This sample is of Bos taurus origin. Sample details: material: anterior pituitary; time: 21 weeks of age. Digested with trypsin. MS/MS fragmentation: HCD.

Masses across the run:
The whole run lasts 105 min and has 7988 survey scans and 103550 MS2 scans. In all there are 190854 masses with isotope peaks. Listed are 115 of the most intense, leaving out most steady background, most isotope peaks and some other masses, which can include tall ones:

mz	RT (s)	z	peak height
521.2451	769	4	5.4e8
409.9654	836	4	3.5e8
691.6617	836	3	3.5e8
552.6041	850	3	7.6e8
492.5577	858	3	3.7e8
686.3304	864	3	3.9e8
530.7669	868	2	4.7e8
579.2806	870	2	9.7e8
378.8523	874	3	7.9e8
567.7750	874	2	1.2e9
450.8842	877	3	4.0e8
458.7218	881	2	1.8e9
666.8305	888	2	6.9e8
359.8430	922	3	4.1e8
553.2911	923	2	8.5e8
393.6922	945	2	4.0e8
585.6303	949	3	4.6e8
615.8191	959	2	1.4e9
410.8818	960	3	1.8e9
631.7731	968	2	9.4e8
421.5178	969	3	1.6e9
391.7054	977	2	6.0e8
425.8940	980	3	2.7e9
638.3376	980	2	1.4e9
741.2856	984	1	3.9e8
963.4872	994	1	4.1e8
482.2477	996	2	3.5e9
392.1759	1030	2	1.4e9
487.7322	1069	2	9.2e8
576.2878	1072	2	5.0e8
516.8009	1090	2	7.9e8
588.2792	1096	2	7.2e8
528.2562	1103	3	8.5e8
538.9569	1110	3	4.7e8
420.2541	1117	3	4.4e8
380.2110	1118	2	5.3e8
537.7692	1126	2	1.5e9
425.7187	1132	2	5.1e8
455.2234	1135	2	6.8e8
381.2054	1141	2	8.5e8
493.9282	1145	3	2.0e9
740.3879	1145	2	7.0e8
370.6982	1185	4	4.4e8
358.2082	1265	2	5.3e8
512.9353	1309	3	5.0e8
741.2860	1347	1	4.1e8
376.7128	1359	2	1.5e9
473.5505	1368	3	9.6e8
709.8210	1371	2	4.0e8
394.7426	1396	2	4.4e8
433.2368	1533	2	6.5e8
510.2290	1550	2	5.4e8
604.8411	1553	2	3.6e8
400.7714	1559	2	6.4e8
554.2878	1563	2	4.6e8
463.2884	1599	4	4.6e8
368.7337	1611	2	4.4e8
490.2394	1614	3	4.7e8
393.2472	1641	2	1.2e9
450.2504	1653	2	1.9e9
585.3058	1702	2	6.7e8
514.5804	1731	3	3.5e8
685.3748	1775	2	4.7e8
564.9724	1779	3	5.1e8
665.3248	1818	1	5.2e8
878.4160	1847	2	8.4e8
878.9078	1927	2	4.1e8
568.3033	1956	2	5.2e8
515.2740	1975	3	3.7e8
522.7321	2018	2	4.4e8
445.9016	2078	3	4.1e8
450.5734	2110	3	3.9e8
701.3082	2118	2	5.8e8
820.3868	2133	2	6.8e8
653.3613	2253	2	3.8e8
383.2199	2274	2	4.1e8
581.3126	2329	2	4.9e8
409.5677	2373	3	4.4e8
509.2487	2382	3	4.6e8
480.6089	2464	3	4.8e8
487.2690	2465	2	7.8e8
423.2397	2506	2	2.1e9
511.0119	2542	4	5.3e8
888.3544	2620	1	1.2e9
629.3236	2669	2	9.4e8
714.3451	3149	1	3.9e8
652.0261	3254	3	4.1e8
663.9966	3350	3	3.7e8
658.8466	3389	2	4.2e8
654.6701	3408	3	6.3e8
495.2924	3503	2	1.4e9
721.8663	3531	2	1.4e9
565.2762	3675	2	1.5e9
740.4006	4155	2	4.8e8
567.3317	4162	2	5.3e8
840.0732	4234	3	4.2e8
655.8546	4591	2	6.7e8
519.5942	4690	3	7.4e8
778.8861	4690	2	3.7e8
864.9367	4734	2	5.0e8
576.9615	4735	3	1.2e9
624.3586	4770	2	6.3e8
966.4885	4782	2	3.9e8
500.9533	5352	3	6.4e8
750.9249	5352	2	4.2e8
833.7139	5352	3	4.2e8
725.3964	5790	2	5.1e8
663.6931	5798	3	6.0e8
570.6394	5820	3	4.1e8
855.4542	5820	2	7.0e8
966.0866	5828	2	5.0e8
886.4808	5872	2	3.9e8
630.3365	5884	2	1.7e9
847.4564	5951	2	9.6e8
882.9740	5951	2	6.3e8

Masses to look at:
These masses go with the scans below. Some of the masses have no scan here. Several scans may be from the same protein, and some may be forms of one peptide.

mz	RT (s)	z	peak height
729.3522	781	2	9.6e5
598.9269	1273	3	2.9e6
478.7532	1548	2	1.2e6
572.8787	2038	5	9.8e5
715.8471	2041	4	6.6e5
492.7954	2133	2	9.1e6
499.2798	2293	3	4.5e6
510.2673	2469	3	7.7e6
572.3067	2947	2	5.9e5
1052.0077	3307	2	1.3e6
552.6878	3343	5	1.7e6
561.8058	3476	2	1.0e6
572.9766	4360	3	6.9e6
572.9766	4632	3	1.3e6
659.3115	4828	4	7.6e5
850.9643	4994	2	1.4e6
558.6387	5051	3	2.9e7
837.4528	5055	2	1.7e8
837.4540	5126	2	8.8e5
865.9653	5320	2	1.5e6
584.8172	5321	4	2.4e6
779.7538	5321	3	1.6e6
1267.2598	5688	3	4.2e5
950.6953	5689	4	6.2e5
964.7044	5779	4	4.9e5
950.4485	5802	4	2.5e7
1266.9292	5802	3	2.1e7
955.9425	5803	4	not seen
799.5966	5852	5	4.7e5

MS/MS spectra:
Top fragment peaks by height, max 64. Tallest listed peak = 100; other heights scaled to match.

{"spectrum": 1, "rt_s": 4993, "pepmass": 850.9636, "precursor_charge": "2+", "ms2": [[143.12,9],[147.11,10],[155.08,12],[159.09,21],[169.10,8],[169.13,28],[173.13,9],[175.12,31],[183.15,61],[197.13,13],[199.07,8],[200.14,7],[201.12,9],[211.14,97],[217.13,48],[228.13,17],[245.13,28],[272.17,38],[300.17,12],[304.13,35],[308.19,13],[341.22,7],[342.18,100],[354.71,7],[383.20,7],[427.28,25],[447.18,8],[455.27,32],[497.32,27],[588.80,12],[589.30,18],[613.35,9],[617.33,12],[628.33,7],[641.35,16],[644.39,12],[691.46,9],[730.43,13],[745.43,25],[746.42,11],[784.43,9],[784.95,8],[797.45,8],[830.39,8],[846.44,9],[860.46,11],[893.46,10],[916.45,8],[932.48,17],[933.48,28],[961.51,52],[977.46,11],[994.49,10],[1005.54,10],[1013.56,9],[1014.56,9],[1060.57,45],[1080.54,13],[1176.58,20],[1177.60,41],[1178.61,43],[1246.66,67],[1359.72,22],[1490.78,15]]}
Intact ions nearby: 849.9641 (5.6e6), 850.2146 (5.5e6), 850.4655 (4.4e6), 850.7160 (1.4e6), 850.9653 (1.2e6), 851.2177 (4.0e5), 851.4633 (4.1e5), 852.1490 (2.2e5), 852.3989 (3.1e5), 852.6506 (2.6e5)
First choice: PLMIWVTDTFPKPR
Match confidence: firm
Close rivals: none close
Source protein: Immunoglobulin superfamily member 1 (IGSF1, A0AAA9SNC4)
Peak assignments: y1+ +R 175.12, y2+ +P 272.17, y4+ +PK 497.32, y5+ +F 644.39, y6+ +T 745.43, y7+ +D 860.46, y8+ +T 961.51, y9+ +V 1060.57, y10+ +W 1246.66, y11+ +I 1359.72, y12+ +M 1490.78, b2+ +PL 211.14, b3+ +M 342.18, b4+ +I 455.27, b5+ +W 641.35, a2+ 183.15, a4+ 427.28, a5+ 613.35, internal VT-CO 173.13, internal VT 201.12, internal LM-CO 217.13, internal LM 245.13, internal IW 300.17, immonium W 159.09

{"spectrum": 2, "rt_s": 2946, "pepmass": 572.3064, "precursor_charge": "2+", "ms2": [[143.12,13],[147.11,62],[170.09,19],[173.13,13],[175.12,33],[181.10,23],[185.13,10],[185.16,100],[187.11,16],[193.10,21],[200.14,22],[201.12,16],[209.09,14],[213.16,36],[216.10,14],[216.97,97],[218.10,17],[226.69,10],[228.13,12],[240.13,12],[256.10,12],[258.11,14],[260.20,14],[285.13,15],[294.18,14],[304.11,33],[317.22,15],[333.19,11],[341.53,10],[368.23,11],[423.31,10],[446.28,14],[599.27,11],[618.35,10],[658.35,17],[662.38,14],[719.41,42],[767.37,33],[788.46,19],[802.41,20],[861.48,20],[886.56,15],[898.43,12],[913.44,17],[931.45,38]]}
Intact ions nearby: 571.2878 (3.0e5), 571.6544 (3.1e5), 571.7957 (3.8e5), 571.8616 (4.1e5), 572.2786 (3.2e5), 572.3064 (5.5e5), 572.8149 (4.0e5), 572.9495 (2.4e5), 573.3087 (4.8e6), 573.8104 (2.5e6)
First choice: LVEGSPDLWK
Match confidence: firm
Close rivals: none close
Source protein: D-ribitol-5-phosphate cytidylyltransferase (CRPPA, E1BCH6)
Peak assignments: y1+ +K 147.11, y2+ +W 333.19, y3+ +L 446.28, y5+ +PD 658.35, y7+ +GS 802.41, y8+ +E 931.45, b2+ +LV 213.16, y8-H2O+ 913.44, a2+ 185.16

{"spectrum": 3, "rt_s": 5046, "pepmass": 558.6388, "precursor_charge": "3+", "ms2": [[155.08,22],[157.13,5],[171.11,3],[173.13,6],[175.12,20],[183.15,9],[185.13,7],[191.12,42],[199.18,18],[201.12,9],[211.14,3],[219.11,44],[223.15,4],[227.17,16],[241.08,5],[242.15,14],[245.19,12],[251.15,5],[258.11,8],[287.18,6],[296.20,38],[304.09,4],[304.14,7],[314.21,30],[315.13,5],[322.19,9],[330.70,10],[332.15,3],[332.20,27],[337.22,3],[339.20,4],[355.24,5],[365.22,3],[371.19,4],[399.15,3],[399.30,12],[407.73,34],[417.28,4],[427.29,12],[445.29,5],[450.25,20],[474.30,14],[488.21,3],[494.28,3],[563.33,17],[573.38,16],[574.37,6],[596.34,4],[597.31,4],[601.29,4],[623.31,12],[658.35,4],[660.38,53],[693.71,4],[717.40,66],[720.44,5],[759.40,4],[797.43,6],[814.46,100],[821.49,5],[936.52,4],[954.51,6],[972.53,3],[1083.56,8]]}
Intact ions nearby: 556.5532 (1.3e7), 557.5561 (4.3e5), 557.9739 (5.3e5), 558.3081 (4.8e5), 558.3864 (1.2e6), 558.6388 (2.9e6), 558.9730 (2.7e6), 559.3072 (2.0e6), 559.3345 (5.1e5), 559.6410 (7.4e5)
First choice: FALLQEGTPGPLQFR
Match confidence: firm
Close rivals: none close
Source protein: Immunoglobulin superfamily member 1 (IGSF1, A0AAA9SNC4)
Peak assignments: y1+ +R 175.12, y2+ +F 322.19, y3+ +Q 450.25, y4+ +L 563.33, y5+ +P 660.38, y5++ 330.70, y6+ +G 717.40, y7+ +P 814.46, y7++ 407.73, y9+ +GT 972.53, b2+ +FA 219.11, b3+ +L 332.20, b4+ +L 445.29, b7+ +QEG 759.40, y7-NH3+ 797.43, y9-H2O+ 954.51, y10-H2O+ 1083.56, a2+ 191.12, a4+ 417.28, internal PG 155.08, internal AL-CO 157.13, internal PL-CO 183.15, internal AL 185.13, internal LL-CO 199.18, internal PL 211.14, internal LL 227.17, internal LQ 242.15, internal QE 258.11, internal QEG 315.13, internal PLQ 339.20, internal LLQ 355.24, internal PGPL 365.22, internal LQE 371.19
Probable second peptide in the scan: HITAAEIDTFVSLVR (3+), giving b2+ 251.15, y4+ 474.30, b5+ 494.28, b6+ 623.31, y6+ 720.44, y7+ 821.49, y8+ 936.52

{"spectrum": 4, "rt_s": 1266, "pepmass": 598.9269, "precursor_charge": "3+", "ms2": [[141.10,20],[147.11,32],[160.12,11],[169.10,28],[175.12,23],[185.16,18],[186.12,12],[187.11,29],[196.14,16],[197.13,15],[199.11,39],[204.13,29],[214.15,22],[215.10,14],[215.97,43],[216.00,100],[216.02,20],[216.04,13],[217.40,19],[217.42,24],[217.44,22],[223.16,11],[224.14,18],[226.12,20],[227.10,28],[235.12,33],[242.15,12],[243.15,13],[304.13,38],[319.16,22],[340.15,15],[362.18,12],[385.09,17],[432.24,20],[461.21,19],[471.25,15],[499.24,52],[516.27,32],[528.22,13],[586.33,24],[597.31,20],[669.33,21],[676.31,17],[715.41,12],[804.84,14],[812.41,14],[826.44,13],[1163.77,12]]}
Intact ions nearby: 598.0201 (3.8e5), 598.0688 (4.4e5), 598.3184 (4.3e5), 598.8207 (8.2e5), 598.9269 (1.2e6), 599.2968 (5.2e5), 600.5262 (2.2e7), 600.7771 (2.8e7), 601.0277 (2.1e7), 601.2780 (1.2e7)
First choice: APEPHVEEDDDELDGK
Match confidence: good
Close rivals: none close
Source protein: Rho GDP-dissociation inhibitor 2 (ARHGDIB, Q9TU03)
Peak assignments: y1+ +K 147.11, y2+ +G 204.13, y3+ +D 319.16, y4+ +L 432.24, y6+ +DE 676.31, b2+ +AP 169.10, y2-H2O+ 186.12, y2-NH3+ 187.11, y14-H2O++ 804.84, a2+ 141.10

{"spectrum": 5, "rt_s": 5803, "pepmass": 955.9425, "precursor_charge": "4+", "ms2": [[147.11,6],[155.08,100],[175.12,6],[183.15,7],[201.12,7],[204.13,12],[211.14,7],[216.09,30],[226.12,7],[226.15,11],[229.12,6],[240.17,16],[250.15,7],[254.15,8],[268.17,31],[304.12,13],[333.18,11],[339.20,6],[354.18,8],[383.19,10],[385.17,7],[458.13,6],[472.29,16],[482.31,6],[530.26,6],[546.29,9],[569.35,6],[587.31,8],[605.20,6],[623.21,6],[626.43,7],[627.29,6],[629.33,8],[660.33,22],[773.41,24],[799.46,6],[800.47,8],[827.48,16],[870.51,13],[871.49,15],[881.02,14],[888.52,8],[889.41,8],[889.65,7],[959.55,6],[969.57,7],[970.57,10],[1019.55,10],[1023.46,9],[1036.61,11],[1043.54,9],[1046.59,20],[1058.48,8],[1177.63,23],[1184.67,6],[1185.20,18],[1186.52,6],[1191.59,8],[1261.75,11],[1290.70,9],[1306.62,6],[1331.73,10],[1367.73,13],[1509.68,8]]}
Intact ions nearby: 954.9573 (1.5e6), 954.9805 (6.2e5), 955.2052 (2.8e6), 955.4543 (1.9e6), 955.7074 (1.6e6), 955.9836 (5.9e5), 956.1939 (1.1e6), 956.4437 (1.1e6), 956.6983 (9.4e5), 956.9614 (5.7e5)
First choice: GPLPGVEFVLEHDGEEAPQQFSEDGDFVINNVEGK with a sodium ion in place of a proton (+21.982 Da) (unlocalised)
Match confidence: tentative
Close rivals: none close
Source protein: Immunoglobulin superfamily member 1 (IGSF1, A0AAA9SNC4), if the peptide is right
Peak assignments: y1+ +K 147.11, y2+ +G 204.13, y3+ +E 333.18, y5+ +NV 546.29, y6+ +N 660.33, y7+ +I 773.41, y9+ +FV 1019.55, y11+ +GD 1191.59, y12+ +D 1306.62, y19++ 1058.48, y32+++ 1185.20, b2+ +GP 155.08, b3+ +L 268.17, b3-H2O+ 250.15, b12-H2O++ 629.33, a3+ 240.17, internal PGV 254.15, internal PQQ 354.18, internal PGVE 383.19, internal PGVEF 530.26

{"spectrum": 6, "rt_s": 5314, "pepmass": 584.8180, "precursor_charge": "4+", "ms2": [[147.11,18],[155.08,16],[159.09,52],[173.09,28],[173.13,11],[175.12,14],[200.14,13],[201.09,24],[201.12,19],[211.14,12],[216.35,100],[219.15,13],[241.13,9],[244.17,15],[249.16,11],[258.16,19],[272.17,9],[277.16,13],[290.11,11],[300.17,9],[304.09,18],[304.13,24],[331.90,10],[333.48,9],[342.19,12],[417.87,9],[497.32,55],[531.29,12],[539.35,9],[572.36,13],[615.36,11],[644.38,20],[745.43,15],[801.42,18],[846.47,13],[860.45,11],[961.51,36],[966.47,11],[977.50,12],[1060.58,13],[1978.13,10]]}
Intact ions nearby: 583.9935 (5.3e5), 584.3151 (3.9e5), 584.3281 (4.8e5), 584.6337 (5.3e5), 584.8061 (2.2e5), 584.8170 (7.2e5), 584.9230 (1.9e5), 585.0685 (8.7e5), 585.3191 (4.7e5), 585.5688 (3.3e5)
Against scan 1, the neutral mass is about 635.33 Da heavier. Recurring here: scan 1's y1+, y2+, y4+, y5+, y6+, y7+, y8+ and y9+. Moved by the same mass: scan 1's b2+ to 846.47 (b8+ here), b3+ to 977.50 (b9+ here).
First choice: GSYLSKPLMIWVTDTFPKPR
Match confidence: firm
Close rivals: none close
Source protein: Immunoglobulin superfamily member 1 (IGSF1, A0AAA9SNC4)
Peak assignments: y1+ +R 175.12, y2+ +P 272.17, y4+ +PK 497.32, y4++ 249.16, y5+ +F 644.38, y6+ +T 745.43, y7+ +D 860.45, y8+ +T 961.51, y9+ +V 1060.58, b8+ 846.47, b9+ +M 977.50, b3-H2O+ 290.11, internal PLM 342.19, immonium W 159.09

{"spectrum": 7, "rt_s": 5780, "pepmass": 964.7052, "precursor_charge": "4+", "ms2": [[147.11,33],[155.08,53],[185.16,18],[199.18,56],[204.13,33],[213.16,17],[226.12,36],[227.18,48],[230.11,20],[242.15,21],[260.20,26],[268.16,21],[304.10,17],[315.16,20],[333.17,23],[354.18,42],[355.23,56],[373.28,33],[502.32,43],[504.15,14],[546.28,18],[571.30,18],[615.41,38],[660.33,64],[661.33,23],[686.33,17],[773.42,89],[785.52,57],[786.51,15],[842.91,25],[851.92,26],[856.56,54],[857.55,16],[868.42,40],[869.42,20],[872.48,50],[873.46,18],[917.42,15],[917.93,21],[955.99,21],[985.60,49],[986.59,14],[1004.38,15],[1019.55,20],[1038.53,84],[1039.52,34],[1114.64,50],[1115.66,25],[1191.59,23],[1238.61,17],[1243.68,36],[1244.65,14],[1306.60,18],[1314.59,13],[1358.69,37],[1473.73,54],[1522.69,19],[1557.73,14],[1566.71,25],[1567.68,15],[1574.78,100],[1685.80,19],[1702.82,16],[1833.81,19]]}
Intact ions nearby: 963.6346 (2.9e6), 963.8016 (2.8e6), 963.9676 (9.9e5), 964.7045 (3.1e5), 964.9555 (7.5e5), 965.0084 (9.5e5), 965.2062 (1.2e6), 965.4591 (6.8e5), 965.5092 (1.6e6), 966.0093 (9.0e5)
First choice: no peptide assigned

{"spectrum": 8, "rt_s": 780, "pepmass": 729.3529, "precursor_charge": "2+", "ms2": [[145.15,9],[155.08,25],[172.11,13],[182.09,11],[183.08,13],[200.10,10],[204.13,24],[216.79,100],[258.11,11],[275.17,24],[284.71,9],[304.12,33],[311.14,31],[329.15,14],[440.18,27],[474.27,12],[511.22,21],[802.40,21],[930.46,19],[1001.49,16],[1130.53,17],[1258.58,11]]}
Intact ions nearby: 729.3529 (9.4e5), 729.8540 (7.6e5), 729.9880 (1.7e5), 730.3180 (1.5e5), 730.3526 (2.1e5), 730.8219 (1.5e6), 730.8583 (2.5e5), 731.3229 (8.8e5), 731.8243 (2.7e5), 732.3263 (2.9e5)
First choice: QAQEAQAQEAQAGK
Match confidence: firm
Close rivals: none close
Source protein: Leiomodin-1 (LMOD1, A4IFK3)
Peak assignments: y2+ +GK 204.13, y3+ +A 275.17, y5+ +AQ 474.27, y8+ +AQE 802.40, y9+ +Q 930.46, y10+ +A 1001.49, y11+ +E 1130.53, y12+ +Q 1258.58, b2+ +QA 200.10, b2-H2O+ 182.09, b2-NH3+ 183.08, b3-NH3+ 311.14, b4-NH3+ 440.18, b5-NH3+ 511.22, a2+ 172.11, internal QE 258.11, internal AQE 329.15

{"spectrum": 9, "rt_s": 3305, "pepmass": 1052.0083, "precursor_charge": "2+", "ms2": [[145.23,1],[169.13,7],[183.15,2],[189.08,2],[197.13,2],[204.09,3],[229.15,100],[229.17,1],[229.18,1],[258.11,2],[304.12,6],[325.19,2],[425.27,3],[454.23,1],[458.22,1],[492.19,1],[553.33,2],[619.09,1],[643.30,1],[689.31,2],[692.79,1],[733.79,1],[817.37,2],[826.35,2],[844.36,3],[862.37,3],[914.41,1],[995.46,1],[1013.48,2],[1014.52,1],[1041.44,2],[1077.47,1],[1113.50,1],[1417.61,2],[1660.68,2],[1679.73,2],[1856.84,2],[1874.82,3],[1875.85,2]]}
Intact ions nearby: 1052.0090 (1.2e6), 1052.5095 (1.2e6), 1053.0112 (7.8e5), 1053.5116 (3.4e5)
First choice: TSTDSPSSVSQGTSVEQPVPI
Match confidence: good
Close rivals: none close
Source protein: Immunoglobulin superfamily member 1 (IGSF1, A0AAA9SNC4)
Peak assignments: y2+ +PI 229.15, y4+ +PV 425.27, y5+ +Q 553.33, b2+ +TS 189.08, b5+ +TDS 492.19, b9+ 862.37, b11+ +SQ 1077.47, b19+ 1874.82, b9-H2O+ 844.36, b19-H2O+ 1856.84, internal PV-CO 169.13, internal PV 197.13, internal EQ 258.11, internal QPV 325.19, internal VEQP 454.23

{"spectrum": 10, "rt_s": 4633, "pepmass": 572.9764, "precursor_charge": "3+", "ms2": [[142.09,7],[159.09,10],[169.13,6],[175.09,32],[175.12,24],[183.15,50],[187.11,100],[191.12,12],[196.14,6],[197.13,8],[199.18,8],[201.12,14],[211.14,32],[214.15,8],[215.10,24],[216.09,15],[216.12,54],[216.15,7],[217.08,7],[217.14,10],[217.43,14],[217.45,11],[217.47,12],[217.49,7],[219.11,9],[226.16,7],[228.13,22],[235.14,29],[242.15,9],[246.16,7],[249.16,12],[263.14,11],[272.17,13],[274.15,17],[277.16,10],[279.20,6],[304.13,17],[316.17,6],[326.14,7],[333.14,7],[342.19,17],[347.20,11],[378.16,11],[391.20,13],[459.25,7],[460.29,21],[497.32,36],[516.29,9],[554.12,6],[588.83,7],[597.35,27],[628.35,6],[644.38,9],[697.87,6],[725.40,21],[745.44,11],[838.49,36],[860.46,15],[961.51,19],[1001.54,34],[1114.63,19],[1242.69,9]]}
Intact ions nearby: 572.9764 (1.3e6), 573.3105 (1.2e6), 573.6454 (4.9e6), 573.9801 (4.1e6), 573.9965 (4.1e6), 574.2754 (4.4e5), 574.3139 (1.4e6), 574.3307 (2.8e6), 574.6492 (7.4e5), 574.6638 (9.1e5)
Relative to scan 1, this peptide measures about 15.99 Da heavier. Shared peaks include scan 1's b3+, y1+, y2+, y4+, y5+, y6+, y7+ and y8+.
First choice: PLMIW(ox)VTDTFPKPR
Match confidence: good
Close rivals: PLM(ox)IWVTDTFPKPR (speculative)
Source protein: Immunoglobulin superfamily member 1 (IGSF1, A0AAA9SNC4)
Peak assignments (best match): y1+ +R 175.12, y2+ +P 272.17, y4+ +PK 497.32, y4++ 249.16, y5+ +F 644.38, y6+ +T 745.44, y7+ +D 860.46, y8+ +T 961.51, y11+++ +IW(ox)V 459.25, b2+ +PL 211.14, b3+ +M 342.19, a2+ 183.15, immonium W 159.09

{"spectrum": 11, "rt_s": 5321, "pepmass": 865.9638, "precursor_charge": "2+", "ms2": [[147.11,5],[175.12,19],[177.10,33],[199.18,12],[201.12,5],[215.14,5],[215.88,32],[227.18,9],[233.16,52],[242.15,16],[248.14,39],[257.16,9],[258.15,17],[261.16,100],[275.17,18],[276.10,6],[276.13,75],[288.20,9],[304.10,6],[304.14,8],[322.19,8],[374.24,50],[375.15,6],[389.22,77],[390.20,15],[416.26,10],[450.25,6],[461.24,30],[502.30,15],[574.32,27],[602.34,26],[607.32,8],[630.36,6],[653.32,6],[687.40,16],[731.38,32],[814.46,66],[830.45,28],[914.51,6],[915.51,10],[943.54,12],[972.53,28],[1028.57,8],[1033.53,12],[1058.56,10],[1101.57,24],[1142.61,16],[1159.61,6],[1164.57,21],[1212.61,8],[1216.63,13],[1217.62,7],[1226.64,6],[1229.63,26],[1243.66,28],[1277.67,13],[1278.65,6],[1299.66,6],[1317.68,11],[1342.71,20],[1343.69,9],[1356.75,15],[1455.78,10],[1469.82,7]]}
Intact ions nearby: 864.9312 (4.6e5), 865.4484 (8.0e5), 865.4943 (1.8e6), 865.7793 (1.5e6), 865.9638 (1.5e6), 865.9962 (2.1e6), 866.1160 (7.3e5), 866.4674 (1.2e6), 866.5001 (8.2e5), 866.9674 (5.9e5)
Against scan 3, the neutral mass is about 57.02 Da heavier. Recurring here: scan 3's y1+, y2+, y3+, y7+ and y9+. Moved by the same mass: that scan's b2+ to 276.13, b3+ to 389.22, b4+ to 502.30.
First choice: (cam)-FALLQEGTPGPLQFR
Match confidence: fair
Close rivals: none close
Source protein: Immunoglobulin superfamily member 1 (IGSF1, A0AAA9SNC4), if the peptide is right
Peak assignments: y1+ +R 175.12, y2+ +F 322.19, y3+ +Q 450.25, y7+ 814.46, y8+ +T 915.51, y9+ +G 972.53, y10+ +E 1101.57, y11+ +Q 1229.63, y12+ +L 1342.71, b2+ +(cam)-FA 276.13, b3+ +L 389.22, b4+ +L 502.30, b5+ +Q 630.36, y11-NH3+ 1212.61, a1+ 177.10, a2+ 248.14

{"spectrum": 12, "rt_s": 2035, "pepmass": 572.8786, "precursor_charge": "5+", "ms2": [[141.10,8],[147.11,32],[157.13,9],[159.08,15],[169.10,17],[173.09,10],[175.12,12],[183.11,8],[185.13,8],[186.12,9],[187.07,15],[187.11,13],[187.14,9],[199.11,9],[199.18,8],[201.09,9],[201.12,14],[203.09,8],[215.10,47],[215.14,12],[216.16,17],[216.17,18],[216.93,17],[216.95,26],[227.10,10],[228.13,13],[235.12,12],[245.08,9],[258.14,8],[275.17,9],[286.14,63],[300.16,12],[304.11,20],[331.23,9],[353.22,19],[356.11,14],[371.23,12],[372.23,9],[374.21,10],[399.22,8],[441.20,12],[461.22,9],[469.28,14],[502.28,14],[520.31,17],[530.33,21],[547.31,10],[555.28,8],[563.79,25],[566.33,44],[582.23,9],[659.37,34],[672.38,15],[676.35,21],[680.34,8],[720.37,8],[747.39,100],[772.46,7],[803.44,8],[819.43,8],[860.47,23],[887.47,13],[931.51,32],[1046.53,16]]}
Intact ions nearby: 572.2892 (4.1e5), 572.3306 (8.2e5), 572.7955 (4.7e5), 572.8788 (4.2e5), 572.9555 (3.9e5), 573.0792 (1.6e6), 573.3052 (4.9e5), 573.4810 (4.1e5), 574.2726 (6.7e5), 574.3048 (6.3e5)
First choice: APEPHVEEDDDELDGKLNYKPPPQK
Match confidence: good
Close rivals: none close
Source protein: Rho GDP-dissociation inhibitor 2 (ARHGDIB, Q9TU03)
Peak assignments: y1+ +K 147.11, y2+ +Q 275.17, y3+ +P 372.23, y4+ +P 469.28, y5+ +P 566.33, b2+ +AP 169.10, y2-NH3+ 258.14, a2+ 141.10
Probable second peptide in the scan: VDAIAETDLAK (2+), giving b2+ 215.10, b3+ 286.14, y3+ 331.23, b4+ 399.22, y5+ 547.31, y6+ 676.35, y7+ 747.39, y8+ 860.47, y9+ 931.51, y10+ 1046.53

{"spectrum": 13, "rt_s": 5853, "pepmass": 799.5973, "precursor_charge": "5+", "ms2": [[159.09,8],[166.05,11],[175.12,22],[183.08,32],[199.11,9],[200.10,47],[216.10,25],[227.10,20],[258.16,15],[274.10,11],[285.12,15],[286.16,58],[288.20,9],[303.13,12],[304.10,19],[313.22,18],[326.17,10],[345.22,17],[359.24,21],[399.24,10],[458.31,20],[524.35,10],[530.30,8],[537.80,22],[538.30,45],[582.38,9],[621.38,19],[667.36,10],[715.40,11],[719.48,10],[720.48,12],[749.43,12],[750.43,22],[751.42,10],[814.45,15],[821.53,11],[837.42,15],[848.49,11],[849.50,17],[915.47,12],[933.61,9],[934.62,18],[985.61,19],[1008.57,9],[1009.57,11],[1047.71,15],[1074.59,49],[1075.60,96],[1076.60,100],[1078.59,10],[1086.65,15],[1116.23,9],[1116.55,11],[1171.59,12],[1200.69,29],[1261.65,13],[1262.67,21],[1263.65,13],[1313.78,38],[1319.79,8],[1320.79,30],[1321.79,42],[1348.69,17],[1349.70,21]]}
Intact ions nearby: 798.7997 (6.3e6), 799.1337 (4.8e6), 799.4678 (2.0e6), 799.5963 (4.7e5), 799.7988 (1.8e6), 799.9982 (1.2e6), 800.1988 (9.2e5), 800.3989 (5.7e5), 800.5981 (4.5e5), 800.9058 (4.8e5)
First choice: AQSQSFPNYGLGHGLTSHQWWLDLVQQTFHQAGVR
Match confidence: tentative
Close rivals: none close
Source protein: Haloacid dehalogenase-like hydrolase domain-containing protein 3 (HDHD3, Q5E9D6), if the peptide is right
Peak assignments: y1+ +R 175.12, y5+ 530.30, y6+ +H 667.36, y8+ +TF 915.47, y10+ +QQ 1171.59, b2+ +AQ 200.10, y18-NH3++ 1116.55, b2-NH3+ 183.08, immonium W 159.09
Probable second peptide in the scan: KLAPPLVTLLSGEPEVQYVALR (3+), giving y2+ 288.20, b3+ 313.22, y3+ 359.24, y4+ 458.31, b7+ 719.48, y6+ 749.43, b9+ 933.61, y9+ 1074.59, b13+ 1319.79

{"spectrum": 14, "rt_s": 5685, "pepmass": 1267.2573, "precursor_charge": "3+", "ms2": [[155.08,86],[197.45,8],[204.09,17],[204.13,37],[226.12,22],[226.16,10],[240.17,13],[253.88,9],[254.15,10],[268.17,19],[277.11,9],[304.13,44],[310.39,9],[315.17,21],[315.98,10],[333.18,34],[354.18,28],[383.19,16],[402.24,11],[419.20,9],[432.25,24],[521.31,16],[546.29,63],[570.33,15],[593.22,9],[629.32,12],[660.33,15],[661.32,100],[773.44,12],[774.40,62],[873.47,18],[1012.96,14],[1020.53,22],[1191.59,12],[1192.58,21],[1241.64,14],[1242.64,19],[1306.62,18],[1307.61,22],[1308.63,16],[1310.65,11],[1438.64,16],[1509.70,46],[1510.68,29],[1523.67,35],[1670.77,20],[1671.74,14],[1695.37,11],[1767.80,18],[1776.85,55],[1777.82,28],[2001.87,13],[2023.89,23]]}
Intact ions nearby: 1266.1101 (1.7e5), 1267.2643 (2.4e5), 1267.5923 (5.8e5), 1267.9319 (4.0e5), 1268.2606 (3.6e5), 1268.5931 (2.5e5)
First choice: GPLPGVEFVLEHDGEEAPQQFSEDGDFVIN(deam)NVEGK
Match confidence: good
Close rivals: GPLPGVEFVLEHDGEEAPQQFSEDGDFVINN(deam)VEGK (speculative)
Source protein: Immunoglobulin superfamily member 1 (IGSF1, A0AAA9SNC4)
Peak assignments (best match): y2+ +GK 204.13, y3+ +E 333.18, y4+ +V 432.25, y5+ +N 546.29, y6+ +N(deam) 661.32, y7+ +I 774.40, y8+ +V 873.47, y9+ +F 1020.53, y11+ +GD 1192.58, y12+ +D 1307.61, y14+ +SE 1523.67, y15+ +F 1670.77, b2+ +GP 155.08, b3+ +L 268.17, b6+ +PGV 521.31, b17+ 1776.85, y3-H2O+ 315.17, a3+ 240.17, internal PQ 226.12, internal PGV 254.15, internal PQQ 354.18, internal PGVE 383.19

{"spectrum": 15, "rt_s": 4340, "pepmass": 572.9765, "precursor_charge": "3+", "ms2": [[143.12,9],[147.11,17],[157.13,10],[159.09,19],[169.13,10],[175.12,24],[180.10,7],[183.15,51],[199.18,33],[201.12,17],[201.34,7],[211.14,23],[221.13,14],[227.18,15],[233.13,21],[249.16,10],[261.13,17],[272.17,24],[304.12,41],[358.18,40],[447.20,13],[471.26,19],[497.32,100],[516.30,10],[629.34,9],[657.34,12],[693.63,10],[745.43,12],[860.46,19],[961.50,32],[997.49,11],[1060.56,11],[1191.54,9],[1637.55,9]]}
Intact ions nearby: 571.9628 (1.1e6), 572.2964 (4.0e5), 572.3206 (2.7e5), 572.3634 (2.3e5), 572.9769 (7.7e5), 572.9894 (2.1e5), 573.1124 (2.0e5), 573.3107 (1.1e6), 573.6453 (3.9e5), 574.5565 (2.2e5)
The same precursor as scan 10, but 5 min earlier. A modification may sit on another residue here, which would move the fragments between the two sites. Recurring here: that scan's b2+, y1+, y2+, y4+, y4++, y6+, y7+ and y8+.
First choice: PLM(ox)IWVTDTFPKPR
Match confidence: firm
Close rivals: none close
Source protein: Immunoglobulin superfamily member 1 (IGSF1, A0AAA9SNC4)
Peak assignments: y1+ +R 175.12, y2+ +P 272.17, y4+ +PK 497.32, y4++ 249.16, y6+ +TF 745.43, y7+ +D 860.46, y8+ +T 961.50, y9+ +V 1060.56, b2+ +PL 211.14, b3+ +M(ox) 358.18, b4+ +I 471.26, b5+ +W 657.34, a2+ 183.15, a5+ 629.34, internal VT 201.12, internal LM(ox)-CO 233.13, internal LM(ox) 261.13, internal M(ox)IW 447.20, immonium W 159.09

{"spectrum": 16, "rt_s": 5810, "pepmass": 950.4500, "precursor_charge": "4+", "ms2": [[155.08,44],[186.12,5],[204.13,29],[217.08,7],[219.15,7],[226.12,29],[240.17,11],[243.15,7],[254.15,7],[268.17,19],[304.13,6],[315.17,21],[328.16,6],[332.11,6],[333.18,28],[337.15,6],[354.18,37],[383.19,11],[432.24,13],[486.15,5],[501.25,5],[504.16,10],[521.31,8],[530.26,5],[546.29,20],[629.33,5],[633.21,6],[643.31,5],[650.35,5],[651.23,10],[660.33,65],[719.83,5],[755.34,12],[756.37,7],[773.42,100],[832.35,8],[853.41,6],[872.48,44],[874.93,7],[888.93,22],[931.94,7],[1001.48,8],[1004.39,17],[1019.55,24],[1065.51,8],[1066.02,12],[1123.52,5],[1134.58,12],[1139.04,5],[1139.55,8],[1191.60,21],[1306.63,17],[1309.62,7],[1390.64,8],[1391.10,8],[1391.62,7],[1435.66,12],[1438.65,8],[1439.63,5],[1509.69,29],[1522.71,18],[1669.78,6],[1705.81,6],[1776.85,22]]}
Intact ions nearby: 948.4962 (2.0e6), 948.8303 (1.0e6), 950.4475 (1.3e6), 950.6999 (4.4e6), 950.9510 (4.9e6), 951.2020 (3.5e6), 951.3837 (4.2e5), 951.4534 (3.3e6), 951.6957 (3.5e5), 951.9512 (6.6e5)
Against scan 14, this peptide measures about 0.98 Da lighter. The peaks in common include scan 14's b2+, b3+, b6+, b17+, y2+, y3+, y4+ and y5+. Moved by the same mass: scan 14's y6+ to 660.33, y7+ to 773.42, y8+ to 872.48, y9+ to 1019.55, y11+ to 1191.60.
First choice: GPLPGVEFVLEHDGEEAPQQFSEDGDFVINNVEGK
Match confidence: firm
Close rivals: none close
Source protein: Immunoglobulin superfamily member 1 (IGSF1, A0AAA9SNC4)
Peak assignments: y2+ +GK 204.13, y3+ +E 333.18, y4+ +V 432.24, y5+ +N 546.29, y6+ +N 660.33, y7+ +I 773.42, y8+ +V 872.48, y9+ +F 1019.55, y10+ +D 1134.58, y11+ +G 1191.60, y12+ +D 1306.63, y13+ +E 1435.66, y14+ +S 1522.71, y15+ +F 1669.78, b2+ +GP 155.08, b3+ +L 268.17, b6+ +PGV 521.31, b7+ +E 650.35, b16+ 1705.81, b16++ 853.41, b17+ +A 1776.85, b17++ 888.93, b19++ +PQ 1001.48, b20++ +Q 1065.51, b21++ +F 1139.04, y2-H2O+ 186.12, y3-H2O+ 315.17, y6-NH3+ 643.31, b12-H2O++ 629.33, a3+ 240.17, internal PQ 226.12, internal PGV 254.15, internal NNV 328.16, internal SED 332.11, internal PQQ 354.18, internal PGVE 383.19, internal PQQF 501.25, internal PGVEF 530.26, b20++ isotope 1066.02, b21++ isotope 1139.55

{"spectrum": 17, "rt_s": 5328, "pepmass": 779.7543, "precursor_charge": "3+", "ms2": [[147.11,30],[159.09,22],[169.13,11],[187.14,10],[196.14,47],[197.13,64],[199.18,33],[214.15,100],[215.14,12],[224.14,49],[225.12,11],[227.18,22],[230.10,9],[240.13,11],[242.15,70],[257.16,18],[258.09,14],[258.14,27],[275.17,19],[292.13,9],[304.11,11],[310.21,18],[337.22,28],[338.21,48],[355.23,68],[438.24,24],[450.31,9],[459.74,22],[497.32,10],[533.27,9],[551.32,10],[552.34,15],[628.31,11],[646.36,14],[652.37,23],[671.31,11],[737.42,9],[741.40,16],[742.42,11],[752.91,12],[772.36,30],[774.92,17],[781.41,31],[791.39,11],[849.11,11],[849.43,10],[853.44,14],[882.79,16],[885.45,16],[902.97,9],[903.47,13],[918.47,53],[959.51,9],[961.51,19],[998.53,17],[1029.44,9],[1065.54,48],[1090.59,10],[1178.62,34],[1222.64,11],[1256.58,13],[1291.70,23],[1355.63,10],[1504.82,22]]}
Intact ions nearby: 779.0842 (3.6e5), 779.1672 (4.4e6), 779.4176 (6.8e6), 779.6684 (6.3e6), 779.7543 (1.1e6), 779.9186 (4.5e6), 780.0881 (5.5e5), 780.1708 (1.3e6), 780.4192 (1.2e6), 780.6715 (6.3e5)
First choice: GSYLSKPLMIWVTDTFPKPR as its M+1 isotope
Match confidence: tentative
Close rivals: none close
Source protein: Immunoglobulin superfamily member 1 (IGSF1, A0AAA9SNC4), if the peptide is right
Peak assignments: y4+ 497.32, y8+ 961.51, b10+ 1090.59, b9-H2O+ 959.51, immonium W 159.09

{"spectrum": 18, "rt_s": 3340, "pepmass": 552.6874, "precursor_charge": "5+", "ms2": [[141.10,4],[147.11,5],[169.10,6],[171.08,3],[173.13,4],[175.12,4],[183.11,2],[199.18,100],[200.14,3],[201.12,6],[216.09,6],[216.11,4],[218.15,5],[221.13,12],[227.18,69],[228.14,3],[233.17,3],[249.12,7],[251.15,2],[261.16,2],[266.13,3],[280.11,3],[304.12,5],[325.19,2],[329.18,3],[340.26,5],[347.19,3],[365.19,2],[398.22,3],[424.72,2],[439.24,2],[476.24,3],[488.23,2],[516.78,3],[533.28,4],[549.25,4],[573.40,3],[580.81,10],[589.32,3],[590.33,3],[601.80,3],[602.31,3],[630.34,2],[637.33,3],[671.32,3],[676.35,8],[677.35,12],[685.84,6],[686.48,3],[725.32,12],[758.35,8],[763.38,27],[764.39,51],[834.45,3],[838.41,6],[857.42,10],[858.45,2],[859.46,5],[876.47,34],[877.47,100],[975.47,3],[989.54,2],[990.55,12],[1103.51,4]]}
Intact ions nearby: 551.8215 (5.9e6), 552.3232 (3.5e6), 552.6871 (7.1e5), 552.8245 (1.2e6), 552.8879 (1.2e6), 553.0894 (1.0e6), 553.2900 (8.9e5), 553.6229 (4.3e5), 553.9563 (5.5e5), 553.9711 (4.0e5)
First choice: IFHEALHLAQVEPAVGAHIGDSYQR as its M+1 isotope
Match confidence: good
Close rivals: none close
Source protein: Haloacid dehalogenase-like hydrolase domain-containing protein 3 (HDHD3, Q5E9D6)
Peak assignments: y1+ +R 175.12, y6+ 725.32, y7+ +I 838.41, y8+ +H 975.47, y8++ 488.23, y10+ +GA 1103.51, y11++ +V 601.80, y12++ +A 637.33, y13++ +P 685.84, b2+ +IF 261.16, b3+ +H 398.22, b7++ 424.72, b9++ +LA 516.78, b10++ +Q 580.81, b11++ +V 630.34, b6-H2O++ 347.19, a2+ 233.17

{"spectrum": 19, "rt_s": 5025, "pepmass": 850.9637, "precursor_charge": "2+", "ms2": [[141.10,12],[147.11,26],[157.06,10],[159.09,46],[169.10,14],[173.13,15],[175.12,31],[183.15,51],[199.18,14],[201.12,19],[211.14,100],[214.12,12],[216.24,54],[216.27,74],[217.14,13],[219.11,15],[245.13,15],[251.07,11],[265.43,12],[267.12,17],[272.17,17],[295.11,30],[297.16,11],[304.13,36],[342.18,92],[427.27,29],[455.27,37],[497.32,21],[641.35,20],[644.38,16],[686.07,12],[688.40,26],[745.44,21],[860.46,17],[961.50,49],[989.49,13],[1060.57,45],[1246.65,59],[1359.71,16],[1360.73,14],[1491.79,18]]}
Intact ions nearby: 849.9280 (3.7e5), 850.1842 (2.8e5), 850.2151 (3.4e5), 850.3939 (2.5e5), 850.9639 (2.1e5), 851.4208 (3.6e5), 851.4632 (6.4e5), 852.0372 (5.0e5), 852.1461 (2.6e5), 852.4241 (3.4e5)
The same precursor as scan 1. Recurring here: that scan's y2+, y4+, y5+, y6+, y7+, y8+, y9+ and y10+.
First choice: PLMIWVTDTFPKPR
Match confidence: firm
Close rivals: none close
Source protein: Immunoglobulin superfamily member 1 (IGSF1, A0AAA9SNC4)
Peak assignments: y1+ +R 175.12, y2+ +P 272.17, y4+ +PK 497.32, y5+ +F 644.38, y6+ +T 745.44, y7+ +D 860.46, y8+ +T 961.50, y9+ +V 1060.57, y10+ +W 1246.65, b2+ +PL 211.14, b3+ +M 342.18, b4+ +I 455.27, b5+ +W 641.35, a2+ 183.15, a4+ 427.27, internal VT-CO 173.13, internal VT 201.12, immonium W 159.09

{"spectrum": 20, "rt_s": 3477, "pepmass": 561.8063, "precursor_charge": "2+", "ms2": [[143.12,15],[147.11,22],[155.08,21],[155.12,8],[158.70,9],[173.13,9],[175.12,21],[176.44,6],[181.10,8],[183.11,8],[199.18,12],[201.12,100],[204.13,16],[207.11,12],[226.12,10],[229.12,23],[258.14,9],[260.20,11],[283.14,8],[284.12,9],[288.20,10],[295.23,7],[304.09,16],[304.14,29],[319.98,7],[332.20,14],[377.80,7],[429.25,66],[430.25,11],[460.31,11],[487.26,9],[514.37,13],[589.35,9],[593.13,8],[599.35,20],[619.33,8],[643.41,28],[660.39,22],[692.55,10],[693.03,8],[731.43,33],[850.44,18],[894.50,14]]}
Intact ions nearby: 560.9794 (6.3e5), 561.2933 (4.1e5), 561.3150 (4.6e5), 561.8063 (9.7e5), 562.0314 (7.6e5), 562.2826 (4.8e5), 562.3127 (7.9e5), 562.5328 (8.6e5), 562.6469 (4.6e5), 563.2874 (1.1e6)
First choice: DLYAAESIIK
Match confidence: firm
Close rivals: none close
Source protein: D-ribitol-5-phosphate cytidylyltransferase (CRPPA, E1BCH6)
Peak assignments: y1+ +K 147.11, y2+ +I 260.20, y4+ +SI 460.31, y5+ +E 589.35, y6+ +A 660.39, y7+ +A 731.43, y8+ +Y 894.50, b2+ +DL 229.12, a2+ 201.12

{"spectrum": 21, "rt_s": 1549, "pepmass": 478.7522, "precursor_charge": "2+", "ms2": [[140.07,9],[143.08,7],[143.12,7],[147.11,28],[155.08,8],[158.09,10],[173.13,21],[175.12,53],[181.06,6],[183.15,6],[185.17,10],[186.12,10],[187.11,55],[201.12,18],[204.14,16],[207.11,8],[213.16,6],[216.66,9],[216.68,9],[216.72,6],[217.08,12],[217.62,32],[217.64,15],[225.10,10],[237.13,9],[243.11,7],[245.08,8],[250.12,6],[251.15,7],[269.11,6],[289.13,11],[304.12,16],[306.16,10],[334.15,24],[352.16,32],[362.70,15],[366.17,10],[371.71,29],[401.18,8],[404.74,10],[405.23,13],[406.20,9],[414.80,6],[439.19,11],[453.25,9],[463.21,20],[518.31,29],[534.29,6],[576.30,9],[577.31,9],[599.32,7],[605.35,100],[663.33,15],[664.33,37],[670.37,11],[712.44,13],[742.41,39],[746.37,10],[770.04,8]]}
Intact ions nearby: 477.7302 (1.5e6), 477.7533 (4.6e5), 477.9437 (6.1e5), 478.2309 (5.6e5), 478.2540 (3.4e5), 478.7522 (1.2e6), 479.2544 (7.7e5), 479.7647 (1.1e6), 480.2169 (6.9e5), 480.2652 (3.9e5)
First choice: DVHSLVMR
Match confidence: firm
Close rivals: none close
Source protein: SPRY domain-containing protein 7 (SPRYD7, Q2T9X3)
Peak assignments: y1+ +R 175.12, y2+ +M 306.16, y3+ +V 405.23, y4+ +L 518.31, y5+ +S 605.35, y6+ +H 742.41, y6++ 371.71, b3+ +DVH 352.16, b4+ +S 439.19, y1-NH3+ 158.09, y2-NH3+ 289.13, y4-NH3++ 251.15, y6-H2O++ 362.70, b3-H2O+ 334.15, a2+ 187.11, internal SL-CO 173.13, internal SL 201.12, internal HS 225.10, internal VH 237.13

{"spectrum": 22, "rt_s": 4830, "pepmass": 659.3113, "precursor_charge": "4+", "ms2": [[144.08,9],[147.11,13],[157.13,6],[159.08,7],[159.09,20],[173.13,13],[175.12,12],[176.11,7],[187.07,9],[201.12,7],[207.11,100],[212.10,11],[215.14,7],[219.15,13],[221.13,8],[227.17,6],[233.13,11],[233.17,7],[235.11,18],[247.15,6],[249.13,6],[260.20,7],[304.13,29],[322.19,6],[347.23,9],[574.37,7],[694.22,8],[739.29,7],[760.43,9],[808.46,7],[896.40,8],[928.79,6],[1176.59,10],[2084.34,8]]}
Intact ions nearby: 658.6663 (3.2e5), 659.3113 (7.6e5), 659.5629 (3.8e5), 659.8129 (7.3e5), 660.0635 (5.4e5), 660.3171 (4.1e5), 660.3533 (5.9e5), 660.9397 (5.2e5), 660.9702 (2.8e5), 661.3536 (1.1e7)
First choice: SFFTDDDKHDHLTWEWNLSIK
Match confidence: good
Close rivals: none close
Source protein: Rho GDP-dissociation inhibitor 2 (ARHGDIB, Q9TU03)
Peak assignments: y1+ +K 147.11, y2+ +I 260.20, y3+ +S 347.23, y5+ +NL 574.37, y6+ +W 760.43, y9+ +TWE 1176.59, b2+ +SF 235.11, a2+ 207.11, internal LS-CO 173.13, internal LS 201.12, internal LT 215.14, internal FT-CO 221.13, internal FT 249.13, immonium W 159.09

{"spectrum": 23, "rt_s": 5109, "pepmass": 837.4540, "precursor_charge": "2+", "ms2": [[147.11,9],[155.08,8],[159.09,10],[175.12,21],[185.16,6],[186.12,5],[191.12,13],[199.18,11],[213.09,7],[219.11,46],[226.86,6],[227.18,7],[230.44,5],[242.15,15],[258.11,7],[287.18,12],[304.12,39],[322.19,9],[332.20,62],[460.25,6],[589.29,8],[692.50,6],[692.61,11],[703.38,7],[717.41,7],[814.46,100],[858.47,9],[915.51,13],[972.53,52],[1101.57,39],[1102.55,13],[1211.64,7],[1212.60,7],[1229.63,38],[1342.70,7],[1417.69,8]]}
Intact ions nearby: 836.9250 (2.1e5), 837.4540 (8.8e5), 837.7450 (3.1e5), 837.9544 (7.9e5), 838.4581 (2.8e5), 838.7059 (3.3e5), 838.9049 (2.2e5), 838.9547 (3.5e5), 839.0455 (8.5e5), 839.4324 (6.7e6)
The same neutral mass as scan 3, at another charge. Shared peaks include that scan's b2+, b3+, y1+, y2+, y6+, y7+ and y9+.
First choice: FALLQEGTPGPLQFR
Match confidence: firm
Close rivals: none close
Source protein: Immunoglobulin superfamily member 1 (IGSF1, A0AAA9SNC4)
Peak assignments: y1+ +R 175.12, y2+ +F 322.19, y6+ 717.41, y7+ +P 814.46, y8+ +T 915.51, y9+ +G 972.53, y10+ +E 1101.57, y11+ +Q 1229.63, y12+ +L 1342.70, b2+ +FA 219.11, b3+ +L 332.20, y11-NH3+ 1212.60, a2+ 191.12, internal PG 155.08, internal LL-CO 199.18, internal LL 227.18, internal LQ 242.15, internal QE 258.11

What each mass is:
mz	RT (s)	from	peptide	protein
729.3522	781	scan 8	QAQEAQAQEAQAGK	LMOD1
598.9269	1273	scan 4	APEPHVEEDDDELDGK	ARHGDIB
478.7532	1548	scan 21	DVHSLVMR	SPRYD7
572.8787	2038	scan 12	APEPHVEEDDDELDGKLNYKPPPQK	ARHGDIB
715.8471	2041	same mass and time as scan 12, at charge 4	APEPHVEEDDDELDGKLNYKPPPQK	ARHGDIB
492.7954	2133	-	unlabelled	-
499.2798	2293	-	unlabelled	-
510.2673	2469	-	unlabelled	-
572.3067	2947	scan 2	LVEGSPDLWK	CRPPA
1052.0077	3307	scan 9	TSTDSPSSVSQGTSVEQPVPI	IGSF1
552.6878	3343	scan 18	IFHEALHLAQVEPAVGAHIGDSYQR as its M+1 isotope	HDHD3
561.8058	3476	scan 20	DLYAAESIIK	CRPPA
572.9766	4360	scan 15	PLM(ox)IWVTDTFPKPR	IGSF1
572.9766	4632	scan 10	PLMIW(ox)VTDTFPKPR (site uncertain)	IGSF1
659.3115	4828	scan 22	SFFTDDDKHDHLTWEWNLSIK	ARHGDIB
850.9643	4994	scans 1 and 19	PLMIWVTDTFPKPR	IGSF1
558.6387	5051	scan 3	FALLQEGTPGPLQFR	IGSF1
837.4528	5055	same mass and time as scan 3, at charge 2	FALLQEGTPGPLQFR	IGSF1
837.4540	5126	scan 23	FALLQEGTPGPLQFR	IGSF1
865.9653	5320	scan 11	(cam)-FALLQEGTPGPLQFR (uncertain)	IGSF1, if the peptide is right
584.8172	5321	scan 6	GSYLSKPLMIWVTDTFPKPR	IGSF1
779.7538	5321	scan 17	GSYLSKPLMIWVTDTFPKPR as its M+1 isotope (only a guess)	IGSF1, if the peptide is right
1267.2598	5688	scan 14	GPLPGVEFVLEHDGEEAPQQFSEDGDFVIN(deam)NVEGK (site uncertain)	IGSF1
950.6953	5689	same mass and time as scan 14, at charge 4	GPLPGVEFVLEHDGEEAPQQFSEDGDFVIN(deam)NVEGK (site uncertain)	IGSF1
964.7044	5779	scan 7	unlabelled	-
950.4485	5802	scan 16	GPLPGVEFVLEHDGEEAPQQFSEDGDFVINNVEGK	IGSF1
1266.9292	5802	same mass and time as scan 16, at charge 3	GPLPGVEFVLEHDGEEAPQQFSEDGDFVINNVEGK	IGSF1
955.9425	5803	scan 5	GPLPGVEFVLEHDGEEAPQQFSEDGDFVINNVEGK with a sodium ion in place of a proton (+21.982 Da); the site is not settled (only a guess)	IGSF1, if the peptide is right
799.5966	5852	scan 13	AQSQSFPNYGLGHGLTSHQWWLDLVQQTFHQAGVR (uncertain)	HDHD3, if the peptide is right

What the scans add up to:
- Scans 1, 3, 6, 9, 10, 14, 15, 16, 19 and 23: 5 peptides of Immunoglobulin superfamily member 1 (IGSF1, A0AAA9SNC4). These scans cover residues 946-960, 995-1014, 1227-1261 and 1358-1378 of its 1378 residues. Scans 5, 11 and 17 may belong here too.
- Scans 2 and 20: 2 peptides of D-ribitol-5-phosphate cytidylyltransferase (CRPPA, E1BCH6). These scans cover residues 254-263 and 269-278 of its 445 residues.
- Scans 4, 12 and 22: 3 peptides of Rho GDP-dissociation inhibitor 2 (ARHGDIB, Q9TU03). These scans cover residues 5-29 and 175-195 of its 200 residues.